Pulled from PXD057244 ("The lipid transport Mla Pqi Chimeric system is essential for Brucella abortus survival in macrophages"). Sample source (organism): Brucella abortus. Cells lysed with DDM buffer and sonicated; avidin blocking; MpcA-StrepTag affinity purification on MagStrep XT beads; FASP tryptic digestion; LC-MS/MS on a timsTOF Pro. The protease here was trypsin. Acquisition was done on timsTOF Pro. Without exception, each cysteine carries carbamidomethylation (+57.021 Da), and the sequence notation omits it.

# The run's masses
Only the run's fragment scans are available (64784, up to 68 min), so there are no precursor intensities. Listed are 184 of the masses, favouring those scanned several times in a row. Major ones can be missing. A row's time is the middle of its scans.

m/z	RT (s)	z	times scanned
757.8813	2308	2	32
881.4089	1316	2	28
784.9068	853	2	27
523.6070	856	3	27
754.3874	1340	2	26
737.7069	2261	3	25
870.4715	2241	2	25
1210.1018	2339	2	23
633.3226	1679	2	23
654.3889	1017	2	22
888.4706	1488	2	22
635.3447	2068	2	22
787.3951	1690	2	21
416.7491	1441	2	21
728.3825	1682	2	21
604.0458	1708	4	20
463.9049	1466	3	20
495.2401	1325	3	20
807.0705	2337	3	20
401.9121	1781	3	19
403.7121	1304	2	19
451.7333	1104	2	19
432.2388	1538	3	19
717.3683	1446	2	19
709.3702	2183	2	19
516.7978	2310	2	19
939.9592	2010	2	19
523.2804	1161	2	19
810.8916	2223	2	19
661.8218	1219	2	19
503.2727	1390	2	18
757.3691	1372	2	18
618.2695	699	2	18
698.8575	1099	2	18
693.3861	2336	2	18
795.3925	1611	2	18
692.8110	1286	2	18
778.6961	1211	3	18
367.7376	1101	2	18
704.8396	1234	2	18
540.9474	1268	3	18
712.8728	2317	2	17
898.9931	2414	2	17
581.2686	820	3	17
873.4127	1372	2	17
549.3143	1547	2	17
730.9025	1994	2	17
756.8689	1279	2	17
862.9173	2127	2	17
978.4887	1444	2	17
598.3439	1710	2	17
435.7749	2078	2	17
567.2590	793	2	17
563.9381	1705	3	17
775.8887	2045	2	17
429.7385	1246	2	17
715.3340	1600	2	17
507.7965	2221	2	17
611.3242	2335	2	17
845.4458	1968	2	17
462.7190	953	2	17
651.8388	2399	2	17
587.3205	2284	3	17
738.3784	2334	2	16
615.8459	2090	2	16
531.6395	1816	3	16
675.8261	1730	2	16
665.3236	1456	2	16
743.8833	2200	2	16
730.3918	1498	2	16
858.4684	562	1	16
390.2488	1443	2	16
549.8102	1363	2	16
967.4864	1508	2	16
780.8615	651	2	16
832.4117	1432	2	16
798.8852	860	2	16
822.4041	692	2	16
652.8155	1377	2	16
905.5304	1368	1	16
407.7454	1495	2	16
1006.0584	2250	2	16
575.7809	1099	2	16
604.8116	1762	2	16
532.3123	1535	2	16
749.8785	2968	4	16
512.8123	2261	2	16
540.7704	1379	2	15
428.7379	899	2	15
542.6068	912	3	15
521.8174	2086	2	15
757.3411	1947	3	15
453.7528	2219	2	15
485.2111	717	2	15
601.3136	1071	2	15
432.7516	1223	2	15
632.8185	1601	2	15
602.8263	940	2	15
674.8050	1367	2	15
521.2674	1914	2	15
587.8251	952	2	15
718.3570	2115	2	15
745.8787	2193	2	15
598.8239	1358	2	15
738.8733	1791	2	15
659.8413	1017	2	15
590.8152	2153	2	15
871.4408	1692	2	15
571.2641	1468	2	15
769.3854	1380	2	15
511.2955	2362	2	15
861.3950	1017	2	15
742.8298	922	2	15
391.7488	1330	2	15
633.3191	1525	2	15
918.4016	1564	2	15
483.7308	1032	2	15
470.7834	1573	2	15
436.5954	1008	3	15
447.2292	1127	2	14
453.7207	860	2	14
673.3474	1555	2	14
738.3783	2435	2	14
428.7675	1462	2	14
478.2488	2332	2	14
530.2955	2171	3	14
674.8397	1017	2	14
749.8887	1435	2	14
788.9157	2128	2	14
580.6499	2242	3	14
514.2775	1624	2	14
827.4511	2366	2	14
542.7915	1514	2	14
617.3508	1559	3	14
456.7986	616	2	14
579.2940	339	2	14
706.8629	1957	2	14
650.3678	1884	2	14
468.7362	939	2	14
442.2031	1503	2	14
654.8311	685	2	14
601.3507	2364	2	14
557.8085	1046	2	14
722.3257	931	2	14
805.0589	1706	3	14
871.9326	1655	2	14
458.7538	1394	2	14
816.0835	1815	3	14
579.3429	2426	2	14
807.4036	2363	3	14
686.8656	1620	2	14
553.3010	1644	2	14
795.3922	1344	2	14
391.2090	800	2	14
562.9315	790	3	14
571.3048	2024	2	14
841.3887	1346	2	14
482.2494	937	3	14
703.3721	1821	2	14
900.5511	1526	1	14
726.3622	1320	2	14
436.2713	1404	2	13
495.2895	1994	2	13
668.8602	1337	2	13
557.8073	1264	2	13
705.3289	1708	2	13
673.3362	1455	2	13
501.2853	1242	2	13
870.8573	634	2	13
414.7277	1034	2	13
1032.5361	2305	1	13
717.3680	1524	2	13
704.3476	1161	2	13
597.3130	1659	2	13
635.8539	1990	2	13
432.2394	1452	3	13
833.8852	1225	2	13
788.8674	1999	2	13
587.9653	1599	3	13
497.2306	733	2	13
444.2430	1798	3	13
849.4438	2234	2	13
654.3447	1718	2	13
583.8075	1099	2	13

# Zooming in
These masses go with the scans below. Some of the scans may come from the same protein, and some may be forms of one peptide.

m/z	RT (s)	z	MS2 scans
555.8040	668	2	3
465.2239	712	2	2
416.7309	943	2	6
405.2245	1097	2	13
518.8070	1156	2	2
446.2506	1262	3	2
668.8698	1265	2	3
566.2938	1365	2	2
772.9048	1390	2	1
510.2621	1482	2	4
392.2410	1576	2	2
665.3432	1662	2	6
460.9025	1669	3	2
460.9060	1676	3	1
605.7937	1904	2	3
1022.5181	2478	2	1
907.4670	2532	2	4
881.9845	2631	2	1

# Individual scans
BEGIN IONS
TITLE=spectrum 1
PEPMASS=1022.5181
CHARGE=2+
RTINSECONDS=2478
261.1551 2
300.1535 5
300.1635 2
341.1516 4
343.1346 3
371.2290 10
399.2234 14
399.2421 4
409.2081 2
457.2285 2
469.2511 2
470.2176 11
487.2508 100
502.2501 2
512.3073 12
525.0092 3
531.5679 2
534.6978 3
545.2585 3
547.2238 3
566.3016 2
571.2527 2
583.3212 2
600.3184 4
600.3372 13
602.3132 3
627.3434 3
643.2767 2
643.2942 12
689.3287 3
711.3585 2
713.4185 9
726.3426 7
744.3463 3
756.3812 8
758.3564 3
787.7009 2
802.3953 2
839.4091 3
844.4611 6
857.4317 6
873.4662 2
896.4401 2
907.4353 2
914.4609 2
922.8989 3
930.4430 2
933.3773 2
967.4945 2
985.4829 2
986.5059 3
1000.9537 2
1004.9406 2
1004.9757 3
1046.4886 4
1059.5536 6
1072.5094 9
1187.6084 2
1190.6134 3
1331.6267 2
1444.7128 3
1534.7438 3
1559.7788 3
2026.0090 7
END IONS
Sequence: AIDVIDETGASQMLLPENK
Reliability: almost certain, 99%
Protein: ClpA, ATP-dependent Clp protease, ATP-binding subunit ClpA (clpA, Q57CX0)
Peak annotations:
- y2, 261.1551
- b3, 300.1535
- a4, 371.2290
- b4, 399.2234
- internal-VIDE, 457.2285
- y4-17, 470.2176
- y4, 487.2508
- b5, 512.3073
- y5, 600.3372
- b6, 627.3434
- y6, 713.4185
- b7, 756.3812
- y14-17^2+, 758.3564
- b8-18, 839.4091
- y7, 844.4611
- b8, 857.4317
- b9-18, 896.4401
- b9, 914.4609
- y17^2+, 930.4430
- b10, 985.4829
- y9, 1059.5536
- b11, 1072.5094
- y11, 1187.6084
- b13, 1331.6267
- b14, 1444.7128

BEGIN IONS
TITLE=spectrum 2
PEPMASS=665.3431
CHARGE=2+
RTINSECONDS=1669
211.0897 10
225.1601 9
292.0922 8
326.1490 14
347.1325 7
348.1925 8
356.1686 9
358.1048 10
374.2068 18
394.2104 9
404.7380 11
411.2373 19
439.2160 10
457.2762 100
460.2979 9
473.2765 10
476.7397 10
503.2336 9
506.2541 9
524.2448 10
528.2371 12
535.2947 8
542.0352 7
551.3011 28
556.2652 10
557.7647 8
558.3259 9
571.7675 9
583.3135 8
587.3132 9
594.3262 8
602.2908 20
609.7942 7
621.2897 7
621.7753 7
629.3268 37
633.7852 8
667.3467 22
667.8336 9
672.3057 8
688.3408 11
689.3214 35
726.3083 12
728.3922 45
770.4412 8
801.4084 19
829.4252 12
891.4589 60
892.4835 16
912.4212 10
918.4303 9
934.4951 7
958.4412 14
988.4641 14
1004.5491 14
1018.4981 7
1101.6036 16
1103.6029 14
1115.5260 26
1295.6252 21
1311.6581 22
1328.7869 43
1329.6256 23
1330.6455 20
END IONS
Sequence: NNPLYVGDPGVGK
Reliability: almost certain, 99%
Protein: ClpA, ATP-dependent Clp protease, ATP-binding subunit ClpA (clpA, Q57CX0)
Peak annotations:
- b3, 326.1490
- internal-PLY, 374.2068
- y5, 457.2762
- internal-PLYV, 473.2765
- y11^2+, 551.3011
- b5, 602.2908
- y7, 629.3268
- y8, 728.3922
- y9, 891.4589
- y10, 1004.5491
- y11, 1101.6036

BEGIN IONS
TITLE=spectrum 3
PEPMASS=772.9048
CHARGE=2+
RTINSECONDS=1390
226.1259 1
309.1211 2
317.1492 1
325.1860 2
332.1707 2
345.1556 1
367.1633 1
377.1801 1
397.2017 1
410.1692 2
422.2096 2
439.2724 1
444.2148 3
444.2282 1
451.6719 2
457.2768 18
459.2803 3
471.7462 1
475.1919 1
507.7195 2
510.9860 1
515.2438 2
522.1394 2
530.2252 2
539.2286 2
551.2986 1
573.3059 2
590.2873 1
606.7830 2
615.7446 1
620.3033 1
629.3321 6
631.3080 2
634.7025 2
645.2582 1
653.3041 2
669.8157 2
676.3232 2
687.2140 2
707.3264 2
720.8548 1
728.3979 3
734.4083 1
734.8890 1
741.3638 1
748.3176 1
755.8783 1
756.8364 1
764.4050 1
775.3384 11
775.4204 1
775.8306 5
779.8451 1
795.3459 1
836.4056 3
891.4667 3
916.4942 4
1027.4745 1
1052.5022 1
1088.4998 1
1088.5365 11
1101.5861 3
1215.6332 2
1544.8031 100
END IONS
Relative to scan 2, the neutral mass is about 215.12 Da heavier. The peaks in common include that scan's y5, y7, y8, y9, y11 and y11^2+.
Sequence: SKNNPLYVGDPGVGK
Reliability: highly likely, 90%
Protein: ClpA, ATP-dependent Clp protease, ATP-binding subunit ClpA (clpA, Q57CX0)
Peak annotations:
- internal-NPL, 325.1860
- b4, 444.2148
- y5, 457.2768
- y11^2+, 551.2986
- y7, 629.3321
- y8, 728.3979
- prec-17^2+, 764.4050
- y9, 891.4667
- b8, 916.4942
- b10, 1088.5365
- y11, 1101.5861
- y12, 1215.6332
- prec, 1544.8031

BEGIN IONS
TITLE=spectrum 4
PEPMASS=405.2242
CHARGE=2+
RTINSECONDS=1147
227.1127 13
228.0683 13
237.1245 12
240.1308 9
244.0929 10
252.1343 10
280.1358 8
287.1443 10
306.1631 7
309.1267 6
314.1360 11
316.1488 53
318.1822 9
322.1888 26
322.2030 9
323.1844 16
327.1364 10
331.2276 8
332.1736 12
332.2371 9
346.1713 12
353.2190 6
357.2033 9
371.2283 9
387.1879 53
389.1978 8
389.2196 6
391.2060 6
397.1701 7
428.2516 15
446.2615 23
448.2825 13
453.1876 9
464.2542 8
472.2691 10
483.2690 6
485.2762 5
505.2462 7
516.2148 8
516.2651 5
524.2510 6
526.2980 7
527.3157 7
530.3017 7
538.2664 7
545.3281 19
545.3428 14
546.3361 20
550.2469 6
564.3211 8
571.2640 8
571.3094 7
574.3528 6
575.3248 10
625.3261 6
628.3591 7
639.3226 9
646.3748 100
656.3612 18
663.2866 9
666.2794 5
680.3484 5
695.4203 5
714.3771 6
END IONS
Sequence: YTVDAIK
Reliability: almost certain, 99%
Protein: ClpA, ATP-dependent Clp protease, ATP-binding subunit ClpA (clpA, Q57CX0)
Peak annotations:
- a2, 237.1245
- internal-TVD, 316.1488
- y3, 331.2276
- b3-18, 346.1713
- internal-TVDA, 387.1879
- y4-18, 428.2516
- y4, 446.2615
- y5-18, 527.3157
- y5, 545.3281
- b5, 550.2469
- y6-18, 628.3591
- y6, 646.3748

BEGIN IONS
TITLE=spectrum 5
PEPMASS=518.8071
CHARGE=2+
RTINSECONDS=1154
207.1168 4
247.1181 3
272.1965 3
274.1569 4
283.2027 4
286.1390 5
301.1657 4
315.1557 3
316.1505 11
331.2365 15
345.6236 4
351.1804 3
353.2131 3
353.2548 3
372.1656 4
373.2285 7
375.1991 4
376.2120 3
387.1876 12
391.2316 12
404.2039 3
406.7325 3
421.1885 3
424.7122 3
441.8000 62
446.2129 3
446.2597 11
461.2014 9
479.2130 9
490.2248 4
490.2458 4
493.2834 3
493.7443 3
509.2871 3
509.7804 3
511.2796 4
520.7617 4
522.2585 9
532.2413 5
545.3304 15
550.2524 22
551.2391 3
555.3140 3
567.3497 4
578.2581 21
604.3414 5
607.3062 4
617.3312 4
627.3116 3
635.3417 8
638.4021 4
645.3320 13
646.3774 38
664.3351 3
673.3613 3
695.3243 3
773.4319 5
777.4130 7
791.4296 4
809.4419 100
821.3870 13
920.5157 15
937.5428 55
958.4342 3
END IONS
Relative to scan 4, this peptide measures about 227.17 Da heavier. Shared peaks include scan 4's y3, y4, y5 and y6. Shifted by that mass: that scan's b5 to 777.4130 (b7 here).
Sequence: VKYTVDAIK
Reliability: almost certain, 99%
Protein: ClpA, ATP-dependent Clp protease, ATP-binding subunit ClpA (clpA, Q57CX0)
Peak annotations:
- internal-VDA, 286.1390
- internal-TVD, 316.1505
- y3, 331.2365
- b3-18, 373.2285
- internal-TVDA, 387.1876
- b3, 391.2316
- y4, 446.2597
- internal-YTVD, 479.2130
- y5, 545.3304
- y6, 646.3774
- b7, 777.4130
- y7-18, 791.4296
- y7, 809.4419
- y8-17, 920.5157
- y8, 937.5428

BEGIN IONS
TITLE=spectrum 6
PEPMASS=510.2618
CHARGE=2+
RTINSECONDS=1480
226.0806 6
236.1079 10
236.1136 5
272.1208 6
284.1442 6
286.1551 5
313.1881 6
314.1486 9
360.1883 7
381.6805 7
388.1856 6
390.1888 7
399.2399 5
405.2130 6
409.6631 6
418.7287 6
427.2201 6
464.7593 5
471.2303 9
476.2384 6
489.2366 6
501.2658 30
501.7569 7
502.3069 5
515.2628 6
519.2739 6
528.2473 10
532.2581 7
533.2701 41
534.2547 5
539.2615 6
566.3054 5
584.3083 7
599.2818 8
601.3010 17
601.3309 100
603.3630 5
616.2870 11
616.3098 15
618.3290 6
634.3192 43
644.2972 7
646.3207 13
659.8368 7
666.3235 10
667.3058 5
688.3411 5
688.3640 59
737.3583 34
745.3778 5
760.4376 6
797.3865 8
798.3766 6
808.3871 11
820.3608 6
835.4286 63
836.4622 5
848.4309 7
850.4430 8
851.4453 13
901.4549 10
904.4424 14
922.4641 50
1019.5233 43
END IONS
Sequence: PSFSPSLER
Reliability: almost certain, 99%
Protein: ClpA, ATP-dependent Clp protease, ATP-binding subunit ClpA (clpA, Q57CX0)
Peak annotations:
- y2-18, 286.1551
- b3-18, 314.1486
- y3-18, 399.2399
- internal-PSLE, 427.2201
- prec-18^2+, 501.2658
- prec-17^2+, 501.7569
- y5-17, 584.3083
- y5, 601.3309
- y6, 688.3640
- y7, 835.4286
- y8-18, 904.4424
- y8, 922.4641

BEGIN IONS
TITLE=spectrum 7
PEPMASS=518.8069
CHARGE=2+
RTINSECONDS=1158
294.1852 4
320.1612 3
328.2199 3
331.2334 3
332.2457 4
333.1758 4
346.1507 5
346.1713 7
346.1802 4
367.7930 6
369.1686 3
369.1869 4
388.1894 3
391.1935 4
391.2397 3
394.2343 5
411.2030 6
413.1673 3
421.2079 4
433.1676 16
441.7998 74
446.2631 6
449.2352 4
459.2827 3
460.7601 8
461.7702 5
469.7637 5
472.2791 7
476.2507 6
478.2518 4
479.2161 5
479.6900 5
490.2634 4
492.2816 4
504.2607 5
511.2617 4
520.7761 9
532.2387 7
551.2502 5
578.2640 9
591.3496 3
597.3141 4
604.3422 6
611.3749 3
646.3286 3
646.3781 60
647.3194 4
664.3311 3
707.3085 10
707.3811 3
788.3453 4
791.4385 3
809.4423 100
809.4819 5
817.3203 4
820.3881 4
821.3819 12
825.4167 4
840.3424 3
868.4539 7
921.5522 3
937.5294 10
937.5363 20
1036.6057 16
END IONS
Same precursor as scan 5 and at about the same time. The peaks in common include scan 5's b3, y3, y4, y6, y7 and y8.
Sequence: VKYTVDAIK
Reliability: almost certain, 99%
Protein: ClpA, ATP-dependent Clp protease, ATP-binding subunit ClpA (clpA, Q57CX0)
Peak annotations:
- y3, 331.2334
- b3, 391.2397
- y4, 446.2631
- y8-17^2+, 460.7601
- internal-YTVD, 479.2161
- b4, 492.2816
- b5, 591.3496
- y6, 646.3781
- y7-18, 791.4385
- y7, 809.4423
- y8, 937.5363
- prec, 1036.6057

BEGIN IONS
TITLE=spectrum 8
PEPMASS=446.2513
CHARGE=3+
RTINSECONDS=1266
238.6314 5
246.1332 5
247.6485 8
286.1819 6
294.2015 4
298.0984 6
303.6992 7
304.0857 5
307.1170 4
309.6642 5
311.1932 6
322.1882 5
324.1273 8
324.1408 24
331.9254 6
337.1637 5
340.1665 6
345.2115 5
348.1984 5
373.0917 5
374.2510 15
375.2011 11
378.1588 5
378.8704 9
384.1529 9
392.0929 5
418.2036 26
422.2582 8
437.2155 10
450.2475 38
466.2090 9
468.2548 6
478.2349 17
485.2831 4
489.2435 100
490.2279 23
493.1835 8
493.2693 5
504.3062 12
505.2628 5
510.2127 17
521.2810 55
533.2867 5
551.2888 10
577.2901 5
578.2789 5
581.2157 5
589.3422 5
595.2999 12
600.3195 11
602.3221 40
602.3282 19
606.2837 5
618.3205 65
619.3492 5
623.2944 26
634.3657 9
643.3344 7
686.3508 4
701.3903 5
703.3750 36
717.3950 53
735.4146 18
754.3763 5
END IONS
Sequence: ALHQALTIANER
Reliability: almost certain, 99%
Protein: ClpA, ATP-dependent Clp protease, ATP-binding subunit ClpA (clpA, Q57CX0)
Peak annotations:
- b3, 322.1882
- internal-HQA, 337.1637
- y3, 418.2036
- b4, 450.2475
- y4, 489.2435
- b5, 521.2810
- y5, 602.3282
- b6, 634.3657
- y6-17, 686.3508
- y6, 703.3750
- b7, 735.4146
Looks chimeric with: WHADIVDEARK, 3+, precursor 447.23. Ions: y3 374.2510, b4 510.2127, y5 618.3205, b5 623.2944, y6 717.3950

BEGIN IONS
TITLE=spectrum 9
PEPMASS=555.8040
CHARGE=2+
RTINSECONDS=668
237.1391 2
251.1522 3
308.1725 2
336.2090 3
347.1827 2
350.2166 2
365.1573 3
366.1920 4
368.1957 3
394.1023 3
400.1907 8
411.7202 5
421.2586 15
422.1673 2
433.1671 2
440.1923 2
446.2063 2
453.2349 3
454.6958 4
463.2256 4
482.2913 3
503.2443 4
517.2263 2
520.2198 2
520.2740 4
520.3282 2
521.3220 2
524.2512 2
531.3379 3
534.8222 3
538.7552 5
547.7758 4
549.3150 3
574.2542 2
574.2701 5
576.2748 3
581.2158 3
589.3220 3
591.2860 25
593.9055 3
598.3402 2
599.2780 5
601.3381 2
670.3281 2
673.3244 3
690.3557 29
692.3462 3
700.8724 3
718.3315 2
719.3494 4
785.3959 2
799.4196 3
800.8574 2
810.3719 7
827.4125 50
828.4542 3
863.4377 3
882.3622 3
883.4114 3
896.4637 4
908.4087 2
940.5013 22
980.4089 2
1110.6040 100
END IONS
Sequence: AVIHVQSSNR
Reliability: almost certain, 99%
Protein: ClpA, ATP-dependent Clp protease, ATP-binding subunit ClpA (clpA, Q57CX0)
Peak annotations:
- b8^2+, 411.7202
- b4, 421.2586
- y4-17, 446.2063
- y4, 463.2256
- b5, 520.3282
- y5-17, 574.2542
- y5, 591.2860
- y6-17, 673.3244
- y6, 690.3557
- y7-17, 810.3719
- y7, 827.4125
- y8, 940.5013
- prec, 1110.6040

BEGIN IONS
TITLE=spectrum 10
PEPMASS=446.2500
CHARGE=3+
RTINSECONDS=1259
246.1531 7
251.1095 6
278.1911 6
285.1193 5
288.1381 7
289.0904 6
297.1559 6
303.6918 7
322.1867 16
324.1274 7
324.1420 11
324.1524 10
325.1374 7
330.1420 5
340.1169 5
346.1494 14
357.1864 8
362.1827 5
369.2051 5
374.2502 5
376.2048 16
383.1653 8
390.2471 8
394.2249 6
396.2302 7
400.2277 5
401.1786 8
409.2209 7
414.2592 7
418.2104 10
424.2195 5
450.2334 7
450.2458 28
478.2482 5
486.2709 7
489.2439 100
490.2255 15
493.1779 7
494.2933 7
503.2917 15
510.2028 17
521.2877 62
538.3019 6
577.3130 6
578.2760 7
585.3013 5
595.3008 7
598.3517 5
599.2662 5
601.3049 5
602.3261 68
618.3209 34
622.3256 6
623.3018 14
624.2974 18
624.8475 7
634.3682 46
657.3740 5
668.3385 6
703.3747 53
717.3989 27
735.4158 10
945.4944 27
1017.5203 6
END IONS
Same precursor as scan 8 and at about the same time. Recurring here: that scan's b4, b5, b6, b7, y3, y4, y5 and y6.
Sequence: ALHQALTIANER
Reliability: almost certain, 99%
Protein: ClpA, ATP-dependent Clp protease, ATP-binding subunit ClpA (clpA, Q57CX0)
Peak annotations:
- b3, 322.1867
- y3-17, 401.1786
- y3, 418.2104
- b4, 450.2458
- y4, 489.2439
- b5, 521.2877
- y5-17, 585.3013
- y5, 602.3261
- y11-17^2+, 624.8475
- b6, 634.3682
- y6, 703.3747
- b7-18, 717.3989
- b7, 735.4158

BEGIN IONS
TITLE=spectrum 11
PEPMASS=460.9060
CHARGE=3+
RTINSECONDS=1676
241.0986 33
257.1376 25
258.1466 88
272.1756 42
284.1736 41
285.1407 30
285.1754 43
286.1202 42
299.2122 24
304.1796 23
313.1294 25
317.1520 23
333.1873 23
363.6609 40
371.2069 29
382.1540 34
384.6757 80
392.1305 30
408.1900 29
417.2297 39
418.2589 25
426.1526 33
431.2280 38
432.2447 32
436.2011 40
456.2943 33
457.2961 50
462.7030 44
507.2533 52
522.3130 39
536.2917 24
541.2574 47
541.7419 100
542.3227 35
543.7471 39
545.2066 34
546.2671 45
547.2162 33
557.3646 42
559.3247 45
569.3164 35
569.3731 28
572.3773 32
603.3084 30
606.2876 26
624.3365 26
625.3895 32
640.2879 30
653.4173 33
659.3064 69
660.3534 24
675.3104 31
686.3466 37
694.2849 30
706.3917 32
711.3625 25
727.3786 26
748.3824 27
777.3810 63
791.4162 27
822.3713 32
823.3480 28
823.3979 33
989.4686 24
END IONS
Sequence: GLKPYFEDFHK
Reliability: highly likely, 90%
Protein: ClpA, ATP-dependent Clp protease, ATP-binding subunit ClpA (clpA, Q57CX0)
Peak annotations:
- y2, 284.1736
- b3, 299.2122
- y8^2+, 541.7419
- y4, 546.2671
- b5, 559.3247
- y5, 675.3104
- b6, 706.3917
- y6, 822.3713

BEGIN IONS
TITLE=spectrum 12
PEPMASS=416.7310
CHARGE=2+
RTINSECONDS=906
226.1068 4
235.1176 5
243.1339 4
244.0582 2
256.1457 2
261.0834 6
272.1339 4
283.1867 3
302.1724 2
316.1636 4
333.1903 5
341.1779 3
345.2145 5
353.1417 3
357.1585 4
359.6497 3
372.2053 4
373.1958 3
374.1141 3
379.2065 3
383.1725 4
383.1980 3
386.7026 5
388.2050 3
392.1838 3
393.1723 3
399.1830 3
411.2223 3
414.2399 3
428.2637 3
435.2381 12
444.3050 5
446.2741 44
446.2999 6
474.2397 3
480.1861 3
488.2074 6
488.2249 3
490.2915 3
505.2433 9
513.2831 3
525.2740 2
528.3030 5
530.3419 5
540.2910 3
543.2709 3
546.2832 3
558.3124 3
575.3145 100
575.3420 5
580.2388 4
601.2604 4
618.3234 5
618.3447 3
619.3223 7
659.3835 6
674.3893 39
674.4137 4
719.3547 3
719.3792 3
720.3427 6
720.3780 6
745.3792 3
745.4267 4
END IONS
Sequence: SAVELSAR
Reliability: almost certain, 99%
Protein: ClpA, ATP-dependent Clp protease, ATP-binding subunit ClpA (clpA, Q57CX0)
Peak annotations:
- internal-EL, 243.1339
- y3-17, 316.1636
- y3, 333.1903
- y4-18, 428.2637
- y4, 446.2741
- y5, 575.3145
- y6, 674.3893
- y7, 745.4267

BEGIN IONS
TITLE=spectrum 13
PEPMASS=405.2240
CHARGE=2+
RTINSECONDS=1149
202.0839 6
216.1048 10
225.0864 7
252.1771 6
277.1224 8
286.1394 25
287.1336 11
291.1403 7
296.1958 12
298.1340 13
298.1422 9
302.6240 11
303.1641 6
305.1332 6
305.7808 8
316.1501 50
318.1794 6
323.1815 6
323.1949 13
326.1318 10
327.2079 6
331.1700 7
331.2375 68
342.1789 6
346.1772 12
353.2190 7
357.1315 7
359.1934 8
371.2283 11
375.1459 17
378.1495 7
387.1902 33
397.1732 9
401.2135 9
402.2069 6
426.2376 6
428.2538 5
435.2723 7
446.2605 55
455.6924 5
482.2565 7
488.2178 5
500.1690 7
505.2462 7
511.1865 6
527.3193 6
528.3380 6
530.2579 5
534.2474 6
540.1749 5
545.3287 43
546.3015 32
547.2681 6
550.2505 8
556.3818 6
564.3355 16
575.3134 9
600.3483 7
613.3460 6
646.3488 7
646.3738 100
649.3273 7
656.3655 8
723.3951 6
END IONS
Same precursor as scan 4 and at about the same time. Recurring here: scan 4's b5, y4, y5 and y6.
Sequence: YTVDAIK
Reliability: almost certain, 99%
Protein: ClpA, ATP-dependent Clp protease, ATP-binding subunit ClpA (clpA, Q57CX0)
Peak annotations:
- internal-VDA, 286.1394
- internal-TVD-18, 298.1422
- internal-TVD, 316.1501
- y3, 331.2375
- b3-18, 346.1772
- internal-TVDA, 387.1902
- y4-18, 428.2538
- y4, 446.2605
- y5-18, 527.3193
- y5, 545.3287
- b5, 550.2505
- y6, 646.3738

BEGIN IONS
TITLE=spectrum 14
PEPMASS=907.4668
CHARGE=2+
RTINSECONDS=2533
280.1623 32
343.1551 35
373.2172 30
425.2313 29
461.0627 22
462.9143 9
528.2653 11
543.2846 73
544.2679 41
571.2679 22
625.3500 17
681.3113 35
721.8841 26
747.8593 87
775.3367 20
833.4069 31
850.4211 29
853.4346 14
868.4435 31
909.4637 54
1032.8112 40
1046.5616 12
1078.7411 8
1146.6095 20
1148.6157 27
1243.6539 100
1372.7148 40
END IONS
Sequence: IDVNEPSIPDTIEIMK
Reliability: highly likely, 90%
Protein: ClpA, ATP-dependent Clp protease, ATP-binding subunit ClpA (clpA, Q57CX0)
Peak annotations:
- b5, 571.2679
- b8-18, 850.4211
- b8, 868.4435
- y10, 1146.6095
- y11, 1243.6539
- y12, 1372.7148

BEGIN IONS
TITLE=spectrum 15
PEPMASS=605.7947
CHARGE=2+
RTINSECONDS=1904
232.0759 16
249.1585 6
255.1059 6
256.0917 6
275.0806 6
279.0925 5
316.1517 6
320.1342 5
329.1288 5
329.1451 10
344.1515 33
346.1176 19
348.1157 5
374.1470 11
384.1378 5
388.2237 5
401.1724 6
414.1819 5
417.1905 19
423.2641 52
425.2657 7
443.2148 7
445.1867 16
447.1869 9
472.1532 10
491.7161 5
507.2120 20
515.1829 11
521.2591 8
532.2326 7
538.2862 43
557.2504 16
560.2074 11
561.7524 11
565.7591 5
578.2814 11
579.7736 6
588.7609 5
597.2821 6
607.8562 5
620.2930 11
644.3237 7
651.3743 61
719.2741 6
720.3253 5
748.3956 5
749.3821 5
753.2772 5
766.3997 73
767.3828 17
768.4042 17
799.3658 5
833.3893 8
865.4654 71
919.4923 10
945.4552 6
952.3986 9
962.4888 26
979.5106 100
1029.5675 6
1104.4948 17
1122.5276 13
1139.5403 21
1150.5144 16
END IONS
Sequence: ACNVDLDYLK
Reliability: almost certain, 99%
Protein: ClpA, ATP-dependent Clp protease, ATP-binding subunit ClpA (clpA, Q57CX0)
Peak annotations:
- b2, 232.0759
- internal-CN, 275.0806
- internal-NVD, 329.1451
- b3, 346.1176
- internal-CNV, 374.1470
- a4, 417.1905
- y3, 423.2641
- internal-VDLD, 443.2148
- b4, 445.1867
- internal-DLDY, 507.2120
- y4-17, 521.2591
- y4, 538.2862
- b5, 560.2074
- y9-17^2+, 561.7524
- prec-17^2+, 597.2821
- y5, 651.3743
- y6-18, 748.3956
- y6-17, 749.3821
- y6, 766.3997
- y7, 865.4654
- y8-17, 962.4888
- y8, 979.5106
- y9-17, 1122.5276
- y9, 1139.5403

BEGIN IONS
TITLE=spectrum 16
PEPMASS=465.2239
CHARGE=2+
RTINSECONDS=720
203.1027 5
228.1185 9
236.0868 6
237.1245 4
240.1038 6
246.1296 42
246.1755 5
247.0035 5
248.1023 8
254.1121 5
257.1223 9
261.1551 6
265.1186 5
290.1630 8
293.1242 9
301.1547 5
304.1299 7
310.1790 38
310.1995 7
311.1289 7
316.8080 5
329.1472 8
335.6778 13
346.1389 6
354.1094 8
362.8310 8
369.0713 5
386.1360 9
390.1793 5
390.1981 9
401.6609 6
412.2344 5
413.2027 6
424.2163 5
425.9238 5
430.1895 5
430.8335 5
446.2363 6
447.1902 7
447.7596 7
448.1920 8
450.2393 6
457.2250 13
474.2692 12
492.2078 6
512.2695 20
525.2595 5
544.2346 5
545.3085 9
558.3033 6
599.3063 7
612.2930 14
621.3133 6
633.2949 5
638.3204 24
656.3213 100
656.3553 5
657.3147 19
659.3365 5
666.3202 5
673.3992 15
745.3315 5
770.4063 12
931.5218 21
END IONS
Sequence: CIGSTTYK
Reliability: almost certain, 99%
Protein: ClpA, ATP-dependent Clp protease, ATP-binding subunit ClpA (clpA, Q57CX0)
Peak annotations:
- a2, 246.1296
- y2, 310.1790
- y4, 512.2695
- y5, 599.3063
- y6-18, 638.3204
- y6, 656.3213

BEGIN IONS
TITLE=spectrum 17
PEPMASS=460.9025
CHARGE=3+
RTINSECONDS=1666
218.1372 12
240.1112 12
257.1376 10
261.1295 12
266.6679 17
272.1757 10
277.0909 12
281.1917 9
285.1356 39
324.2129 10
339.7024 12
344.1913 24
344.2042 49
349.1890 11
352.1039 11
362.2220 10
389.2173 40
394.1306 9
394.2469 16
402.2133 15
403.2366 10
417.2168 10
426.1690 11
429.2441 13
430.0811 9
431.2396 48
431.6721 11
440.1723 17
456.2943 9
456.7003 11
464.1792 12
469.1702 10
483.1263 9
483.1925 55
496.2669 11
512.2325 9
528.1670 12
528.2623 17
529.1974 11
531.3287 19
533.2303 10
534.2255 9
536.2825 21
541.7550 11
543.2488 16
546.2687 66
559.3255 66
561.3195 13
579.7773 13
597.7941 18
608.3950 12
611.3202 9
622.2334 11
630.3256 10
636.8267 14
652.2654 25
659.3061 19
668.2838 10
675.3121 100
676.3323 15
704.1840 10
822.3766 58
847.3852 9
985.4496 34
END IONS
Same precursor as scan 11 and at about the same time. The peaks in common include that scan's b5, y4, y5, y6 and y8^2+.
Sequence: GLKPYFEDFHK
Reliability: almost certain, 99%
Protein: ClpA, ATP-dependent Clp protease, ATP-binding subunit ClpA (clpA, Q57CX0)
Peak annotations:
- b3-18, 281.1917
- internal-KPY, 389.2173
- y3, 431.2396
- y4-18, 528.2623
- a5, 531.3287
- y8-17^2+, 533.2303
- y8^2+, 541.7550
- y4, 546.2687
- b5, 559.3255
- internal-PYFED, 652.2654
- y5, 675.3121
- y6, 822.3766
- y7, 985.4496

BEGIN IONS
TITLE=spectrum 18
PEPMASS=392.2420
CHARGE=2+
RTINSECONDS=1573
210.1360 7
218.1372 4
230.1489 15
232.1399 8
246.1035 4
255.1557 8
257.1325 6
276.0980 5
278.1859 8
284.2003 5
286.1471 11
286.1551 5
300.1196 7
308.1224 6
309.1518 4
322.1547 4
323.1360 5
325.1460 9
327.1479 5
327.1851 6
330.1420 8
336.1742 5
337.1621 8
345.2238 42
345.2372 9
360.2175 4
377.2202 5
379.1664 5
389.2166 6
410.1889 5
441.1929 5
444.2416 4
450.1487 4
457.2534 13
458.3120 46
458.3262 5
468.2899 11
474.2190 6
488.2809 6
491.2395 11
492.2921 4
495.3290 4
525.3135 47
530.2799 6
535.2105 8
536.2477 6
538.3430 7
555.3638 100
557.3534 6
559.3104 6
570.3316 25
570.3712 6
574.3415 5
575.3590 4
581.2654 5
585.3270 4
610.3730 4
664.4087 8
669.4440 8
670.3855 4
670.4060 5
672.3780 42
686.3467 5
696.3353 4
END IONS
Sequence: IDPLIGR
Reliability: almost certain, 99%
Protein: ClpA, ATP-dependent Clp protease, ATP-binding subunit ClpA (clpA, Q57CX0)
Peak annotations:
- y2, 232.1399
- y5^2+, 278.1859
- y6-17^2+, 327.1851
- y3, 345.2238
- y4, 458.3120
- y5-17, 538.3430
- y5, 555.3638
- y6, 670.3855

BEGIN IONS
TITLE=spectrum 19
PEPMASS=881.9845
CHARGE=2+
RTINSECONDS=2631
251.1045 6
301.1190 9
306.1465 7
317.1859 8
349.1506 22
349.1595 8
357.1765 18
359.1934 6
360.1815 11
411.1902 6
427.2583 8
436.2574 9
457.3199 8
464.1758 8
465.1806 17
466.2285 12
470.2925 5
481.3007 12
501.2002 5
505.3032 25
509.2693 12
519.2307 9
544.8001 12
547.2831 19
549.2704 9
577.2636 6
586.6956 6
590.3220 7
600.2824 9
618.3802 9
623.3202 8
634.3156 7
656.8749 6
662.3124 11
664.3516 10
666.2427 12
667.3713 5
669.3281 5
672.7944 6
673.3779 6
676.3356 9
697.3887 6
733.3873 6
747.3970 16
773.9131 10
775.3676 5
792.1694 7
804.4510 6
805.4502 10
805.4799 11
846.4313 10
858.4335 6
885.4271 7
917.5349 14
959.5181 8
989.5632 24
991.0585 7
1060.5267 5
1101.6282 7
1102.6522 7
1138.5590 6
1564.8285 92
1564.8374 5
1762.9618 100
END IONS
Sequence: VVYGQDLAIDALSASIK
Reliability: highly likely, 90%
Protein: ClpA, ATP-dependent Clp protease, ATP-binding subunit ClpA (clpA, Q57CX0)
Peak annotations:
- internal-YGQ, 349.1506
- internal-QDL, 357.1765
- internal-LSAS, 359.1934
- internal-YGQD, 464.1758
- y5, 505.3032
- b5, 547.2831
- y6, 618.3802
- a6, 634.3156
- b6, 662.3124
- y13-17^2+, 664.3516
- y15-18^2+, 773.9131
- y8, 804.4510
- b8, 846.4313
- y9, 917.5349
- b9, 959.5181
- y15, 1564.8285
- prec, 1762.9618

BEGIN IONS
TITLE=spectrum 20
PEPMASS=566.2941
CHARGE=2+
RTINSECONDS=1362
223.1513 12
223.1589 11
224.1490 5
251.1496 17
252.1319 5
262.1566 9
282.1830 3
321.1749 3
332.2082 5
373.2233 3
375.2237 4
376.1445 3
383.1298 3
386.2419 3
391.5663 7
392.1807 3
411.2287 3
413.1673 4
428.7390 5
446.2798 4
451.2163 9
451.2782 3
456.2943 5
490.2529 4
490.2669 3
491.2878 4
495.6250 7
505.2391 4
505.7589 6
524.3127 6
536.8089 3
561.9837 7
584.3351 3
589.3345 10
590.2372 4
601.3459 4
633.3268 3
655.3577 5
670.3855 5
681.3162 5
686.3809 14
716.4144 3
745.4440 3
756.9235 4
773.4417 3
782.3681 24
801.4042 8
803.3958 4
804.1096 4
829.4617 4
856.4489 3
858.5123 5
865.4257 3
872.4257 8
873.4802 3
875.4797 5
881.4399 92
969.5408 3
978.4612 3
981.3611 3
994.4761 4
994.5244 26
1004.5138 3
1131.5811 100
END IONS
Sequence: HIVTDYIDR
Reliability: almost certain, 99%
Protein: ClpA, ATP-dependent Clp protease, ATP-binding subunit ClpA (clpA, Q57CX0)
Peak annotations:
- a2, 223.1589
- b2, 251.1496
- b3-18, 332.2082
- internal-DYI, 392.1807
- y5, 681.3162
- y6, 782.3681
- y7, 881.4399
- y8, 994.5244
- prec, 1131.5811

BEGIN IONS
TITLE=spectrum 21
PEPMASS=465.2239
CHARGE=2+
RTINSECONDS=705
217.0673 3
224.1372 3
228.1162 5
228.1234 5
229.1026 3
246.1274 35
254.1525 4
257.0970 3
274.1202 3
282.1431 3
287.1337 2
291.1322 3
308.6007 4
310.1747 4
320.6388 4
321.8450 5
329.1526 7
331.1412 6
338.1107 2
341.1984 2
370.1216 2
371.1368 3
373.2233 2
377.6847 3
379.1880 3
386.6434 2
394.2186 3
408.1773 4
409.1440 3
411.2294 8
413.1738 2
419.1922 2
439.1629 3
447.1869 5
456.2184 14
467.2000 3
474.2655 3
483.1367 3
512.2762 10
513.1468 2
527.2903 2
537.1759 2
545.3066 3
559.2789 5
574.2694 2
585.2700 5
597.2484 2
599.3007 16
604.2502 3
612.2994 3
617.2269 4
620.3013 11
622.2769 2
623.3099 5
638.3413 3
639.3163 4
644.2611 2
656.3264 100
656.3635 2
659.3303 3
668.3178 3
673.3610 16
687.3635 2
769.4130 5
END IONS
Same precursor as scan 16 and at about the same time. The peaks in common include scan 16's y2, y4, y5 and y6.
Sequence: CIGSTTYK
Reliability: almost certain, 99%
Protein: ClpA, ATP-dependent Clp protease, ATP-binding subunit ClpA (clpA, Q57CX0)
Peak annotations:
- a2, 246.1274
- b2, 274.1202
- y2, 310.1747
- b3, 331.1412
- y3, 411.2294
- prec-18^2+, 456.2184
- y4, 512.2762
- y5, 599.3007
- y6, 656.3264
- y7, 769.4130

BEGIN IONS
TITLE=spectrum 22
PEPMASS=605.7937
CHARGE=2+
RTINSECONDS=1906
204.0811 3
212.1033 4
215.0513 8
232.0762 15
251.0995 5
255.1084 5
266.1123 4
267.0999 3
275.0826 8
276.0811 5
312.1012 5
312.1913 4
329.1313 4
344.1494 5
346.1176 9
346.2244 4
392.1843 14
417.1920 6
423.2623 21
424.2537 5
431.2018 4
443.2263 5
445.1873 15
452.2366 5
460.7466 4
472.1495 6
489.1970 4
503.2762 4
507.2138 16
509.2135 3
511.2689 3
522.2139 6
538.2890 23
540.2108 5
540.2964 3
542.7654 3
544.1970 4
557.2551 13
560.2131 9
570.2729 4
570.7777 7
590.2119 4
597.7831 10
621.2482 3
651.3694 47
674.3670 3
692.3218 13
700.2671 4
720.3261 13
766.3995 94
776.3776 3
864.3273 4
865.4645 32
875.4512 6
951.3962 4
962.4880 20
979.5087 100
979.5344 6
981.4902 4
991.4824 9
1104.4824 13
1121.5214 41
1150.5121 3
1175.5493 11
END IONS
Same precursor as scan 15 and at about the same time. The peaks in common include scan 15's b4, b5, y3, y4, y5, y6, y7 and y8.
Sequence: ACNVDLDYLK
Reliability: almost certain, 99%
Protein: ClpA, ATP-dependent Clp protease, ATP-binding subunit ClpA (clpA, Q57CX0)
Peak annotations:
- a2, 204.0811
- b2, 232.0762
- internal-CN, 275.0826
- b3, 346.1176
- internal-LDY, 392.1843
- a4, 417.1920
- y3, 423.2623
- b4, 445.1873
- y4, 538.2890
- b5, 560.2131
- y9^2+, 570.2729
- y5, 651.3694
- y6, 766.3995
- y7, 865.4645
- b8, 951.3962
- y8-17, 962.4880
- y8, 979.5087
- y9-18, 1121.5214

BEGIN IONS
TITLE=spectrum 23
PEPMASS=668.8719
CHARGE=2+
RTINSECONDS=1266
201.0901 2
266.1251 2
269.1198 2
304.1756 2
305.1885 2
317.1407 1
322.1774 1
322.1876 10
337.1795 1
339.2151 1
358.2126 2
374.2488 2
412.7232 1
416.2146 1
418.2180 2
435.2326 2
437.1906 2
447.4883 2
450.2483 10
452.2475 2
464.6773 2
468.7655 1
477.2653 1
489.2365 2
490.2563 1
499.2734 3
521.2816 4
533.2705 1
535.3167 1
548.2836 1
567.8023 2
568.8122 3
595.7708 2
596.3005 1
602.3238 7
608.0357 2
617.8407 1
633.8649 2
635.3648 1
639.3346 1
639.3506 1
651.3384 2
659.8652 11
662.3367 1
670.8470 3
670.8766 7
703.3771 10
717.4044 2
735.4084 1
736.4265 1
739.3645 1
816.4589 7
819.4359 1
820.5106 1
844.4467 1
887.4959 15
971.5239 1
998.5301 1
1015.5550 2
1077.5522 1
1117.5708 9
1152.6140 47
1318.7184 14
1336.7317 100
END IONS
The same neutral mass as scan 10, at another charge and at about the same time. Shared peaks include scan 10's b3, b4, b5, b7, y4, y5 and y6.
Sequence: ALHQALTIANER
Reliability: almost certain, 99%
Protein: ClpA, ATP-dependent Clp protease, ATP-binding subunit ClpA (clpA, Q57CX0)
Peak annotations:
- internal-HQ, 266.1251
- b3-18, 304.1756
- b3, 322.1876
- b4, 450.2483
- y4, 489.2365
- y9-18^2+, 499.2734
- b5, 521.2816
- y10-18^2+, 567.8023
- y5, 602.3238
- prec-18^2+, 659.8652
- y6, 703.3771
- b7-18, 717.4044
- b7, 735.4084
- y7, 816.4589
- y8, 887.4959
- y9-17, 998.5301
- y9, 1015.5550
- y10, 1152.6140
- prec, 1336.7317

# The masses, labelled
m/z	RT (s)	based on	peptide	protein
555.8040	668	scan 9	AVIHVQSSNR	clpA
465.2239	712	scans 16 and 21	CIGSTTYK	clpA
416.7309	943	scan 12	SAVELSAR	clpA
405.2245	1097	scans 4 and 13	YTVDAIK	clpA
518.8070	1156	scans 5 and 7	VKYTVDAIK	clpA
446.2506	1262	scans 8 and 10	ALHQALTIANER	clpA
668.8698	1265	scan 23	ALHQALTIANER	clpA
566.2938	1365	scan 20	HIVTDYIDR	clpA
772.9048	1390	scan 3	SKNNPLYVGDPGVGK	clpA
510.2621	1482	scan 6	PSFSPSLER	clpA
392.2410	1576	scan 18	IDPLIGR	clpA
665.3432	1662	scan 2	NNPLYVGDPGVGK	clpA
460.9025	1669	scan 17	GLKPYFEDFHK	clpA
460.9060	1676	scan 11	GLKPYFEDFHK	clpA
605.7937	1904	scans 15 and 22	ACNVDLDYLK	clpA
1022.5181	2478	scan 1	AIDVIDETGASQMLLPENK	clpA
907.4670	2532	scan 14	IDVNEPSIPDTIEIMK	clpA
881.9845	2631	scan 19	VVYGQDLAIDALSASIK	clpA

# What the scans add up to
- Scans 1, 2, 3, 4, 5, 6, 7, 8, 9, 10, 11, 12, 13, 14, 15, 16, 17, 18, 19, 20, 21, 22 and 23: 16 peptides of ClpA, ATP-dependent Clp protease, ATP-binding subunit ClpA (clpA, Q57CX0). These scans cover residues 2-22, 48-66, 92-101, 197-203, 218-232, 330-337, 356-399, 410-428 and 471-487 of its 824 residues.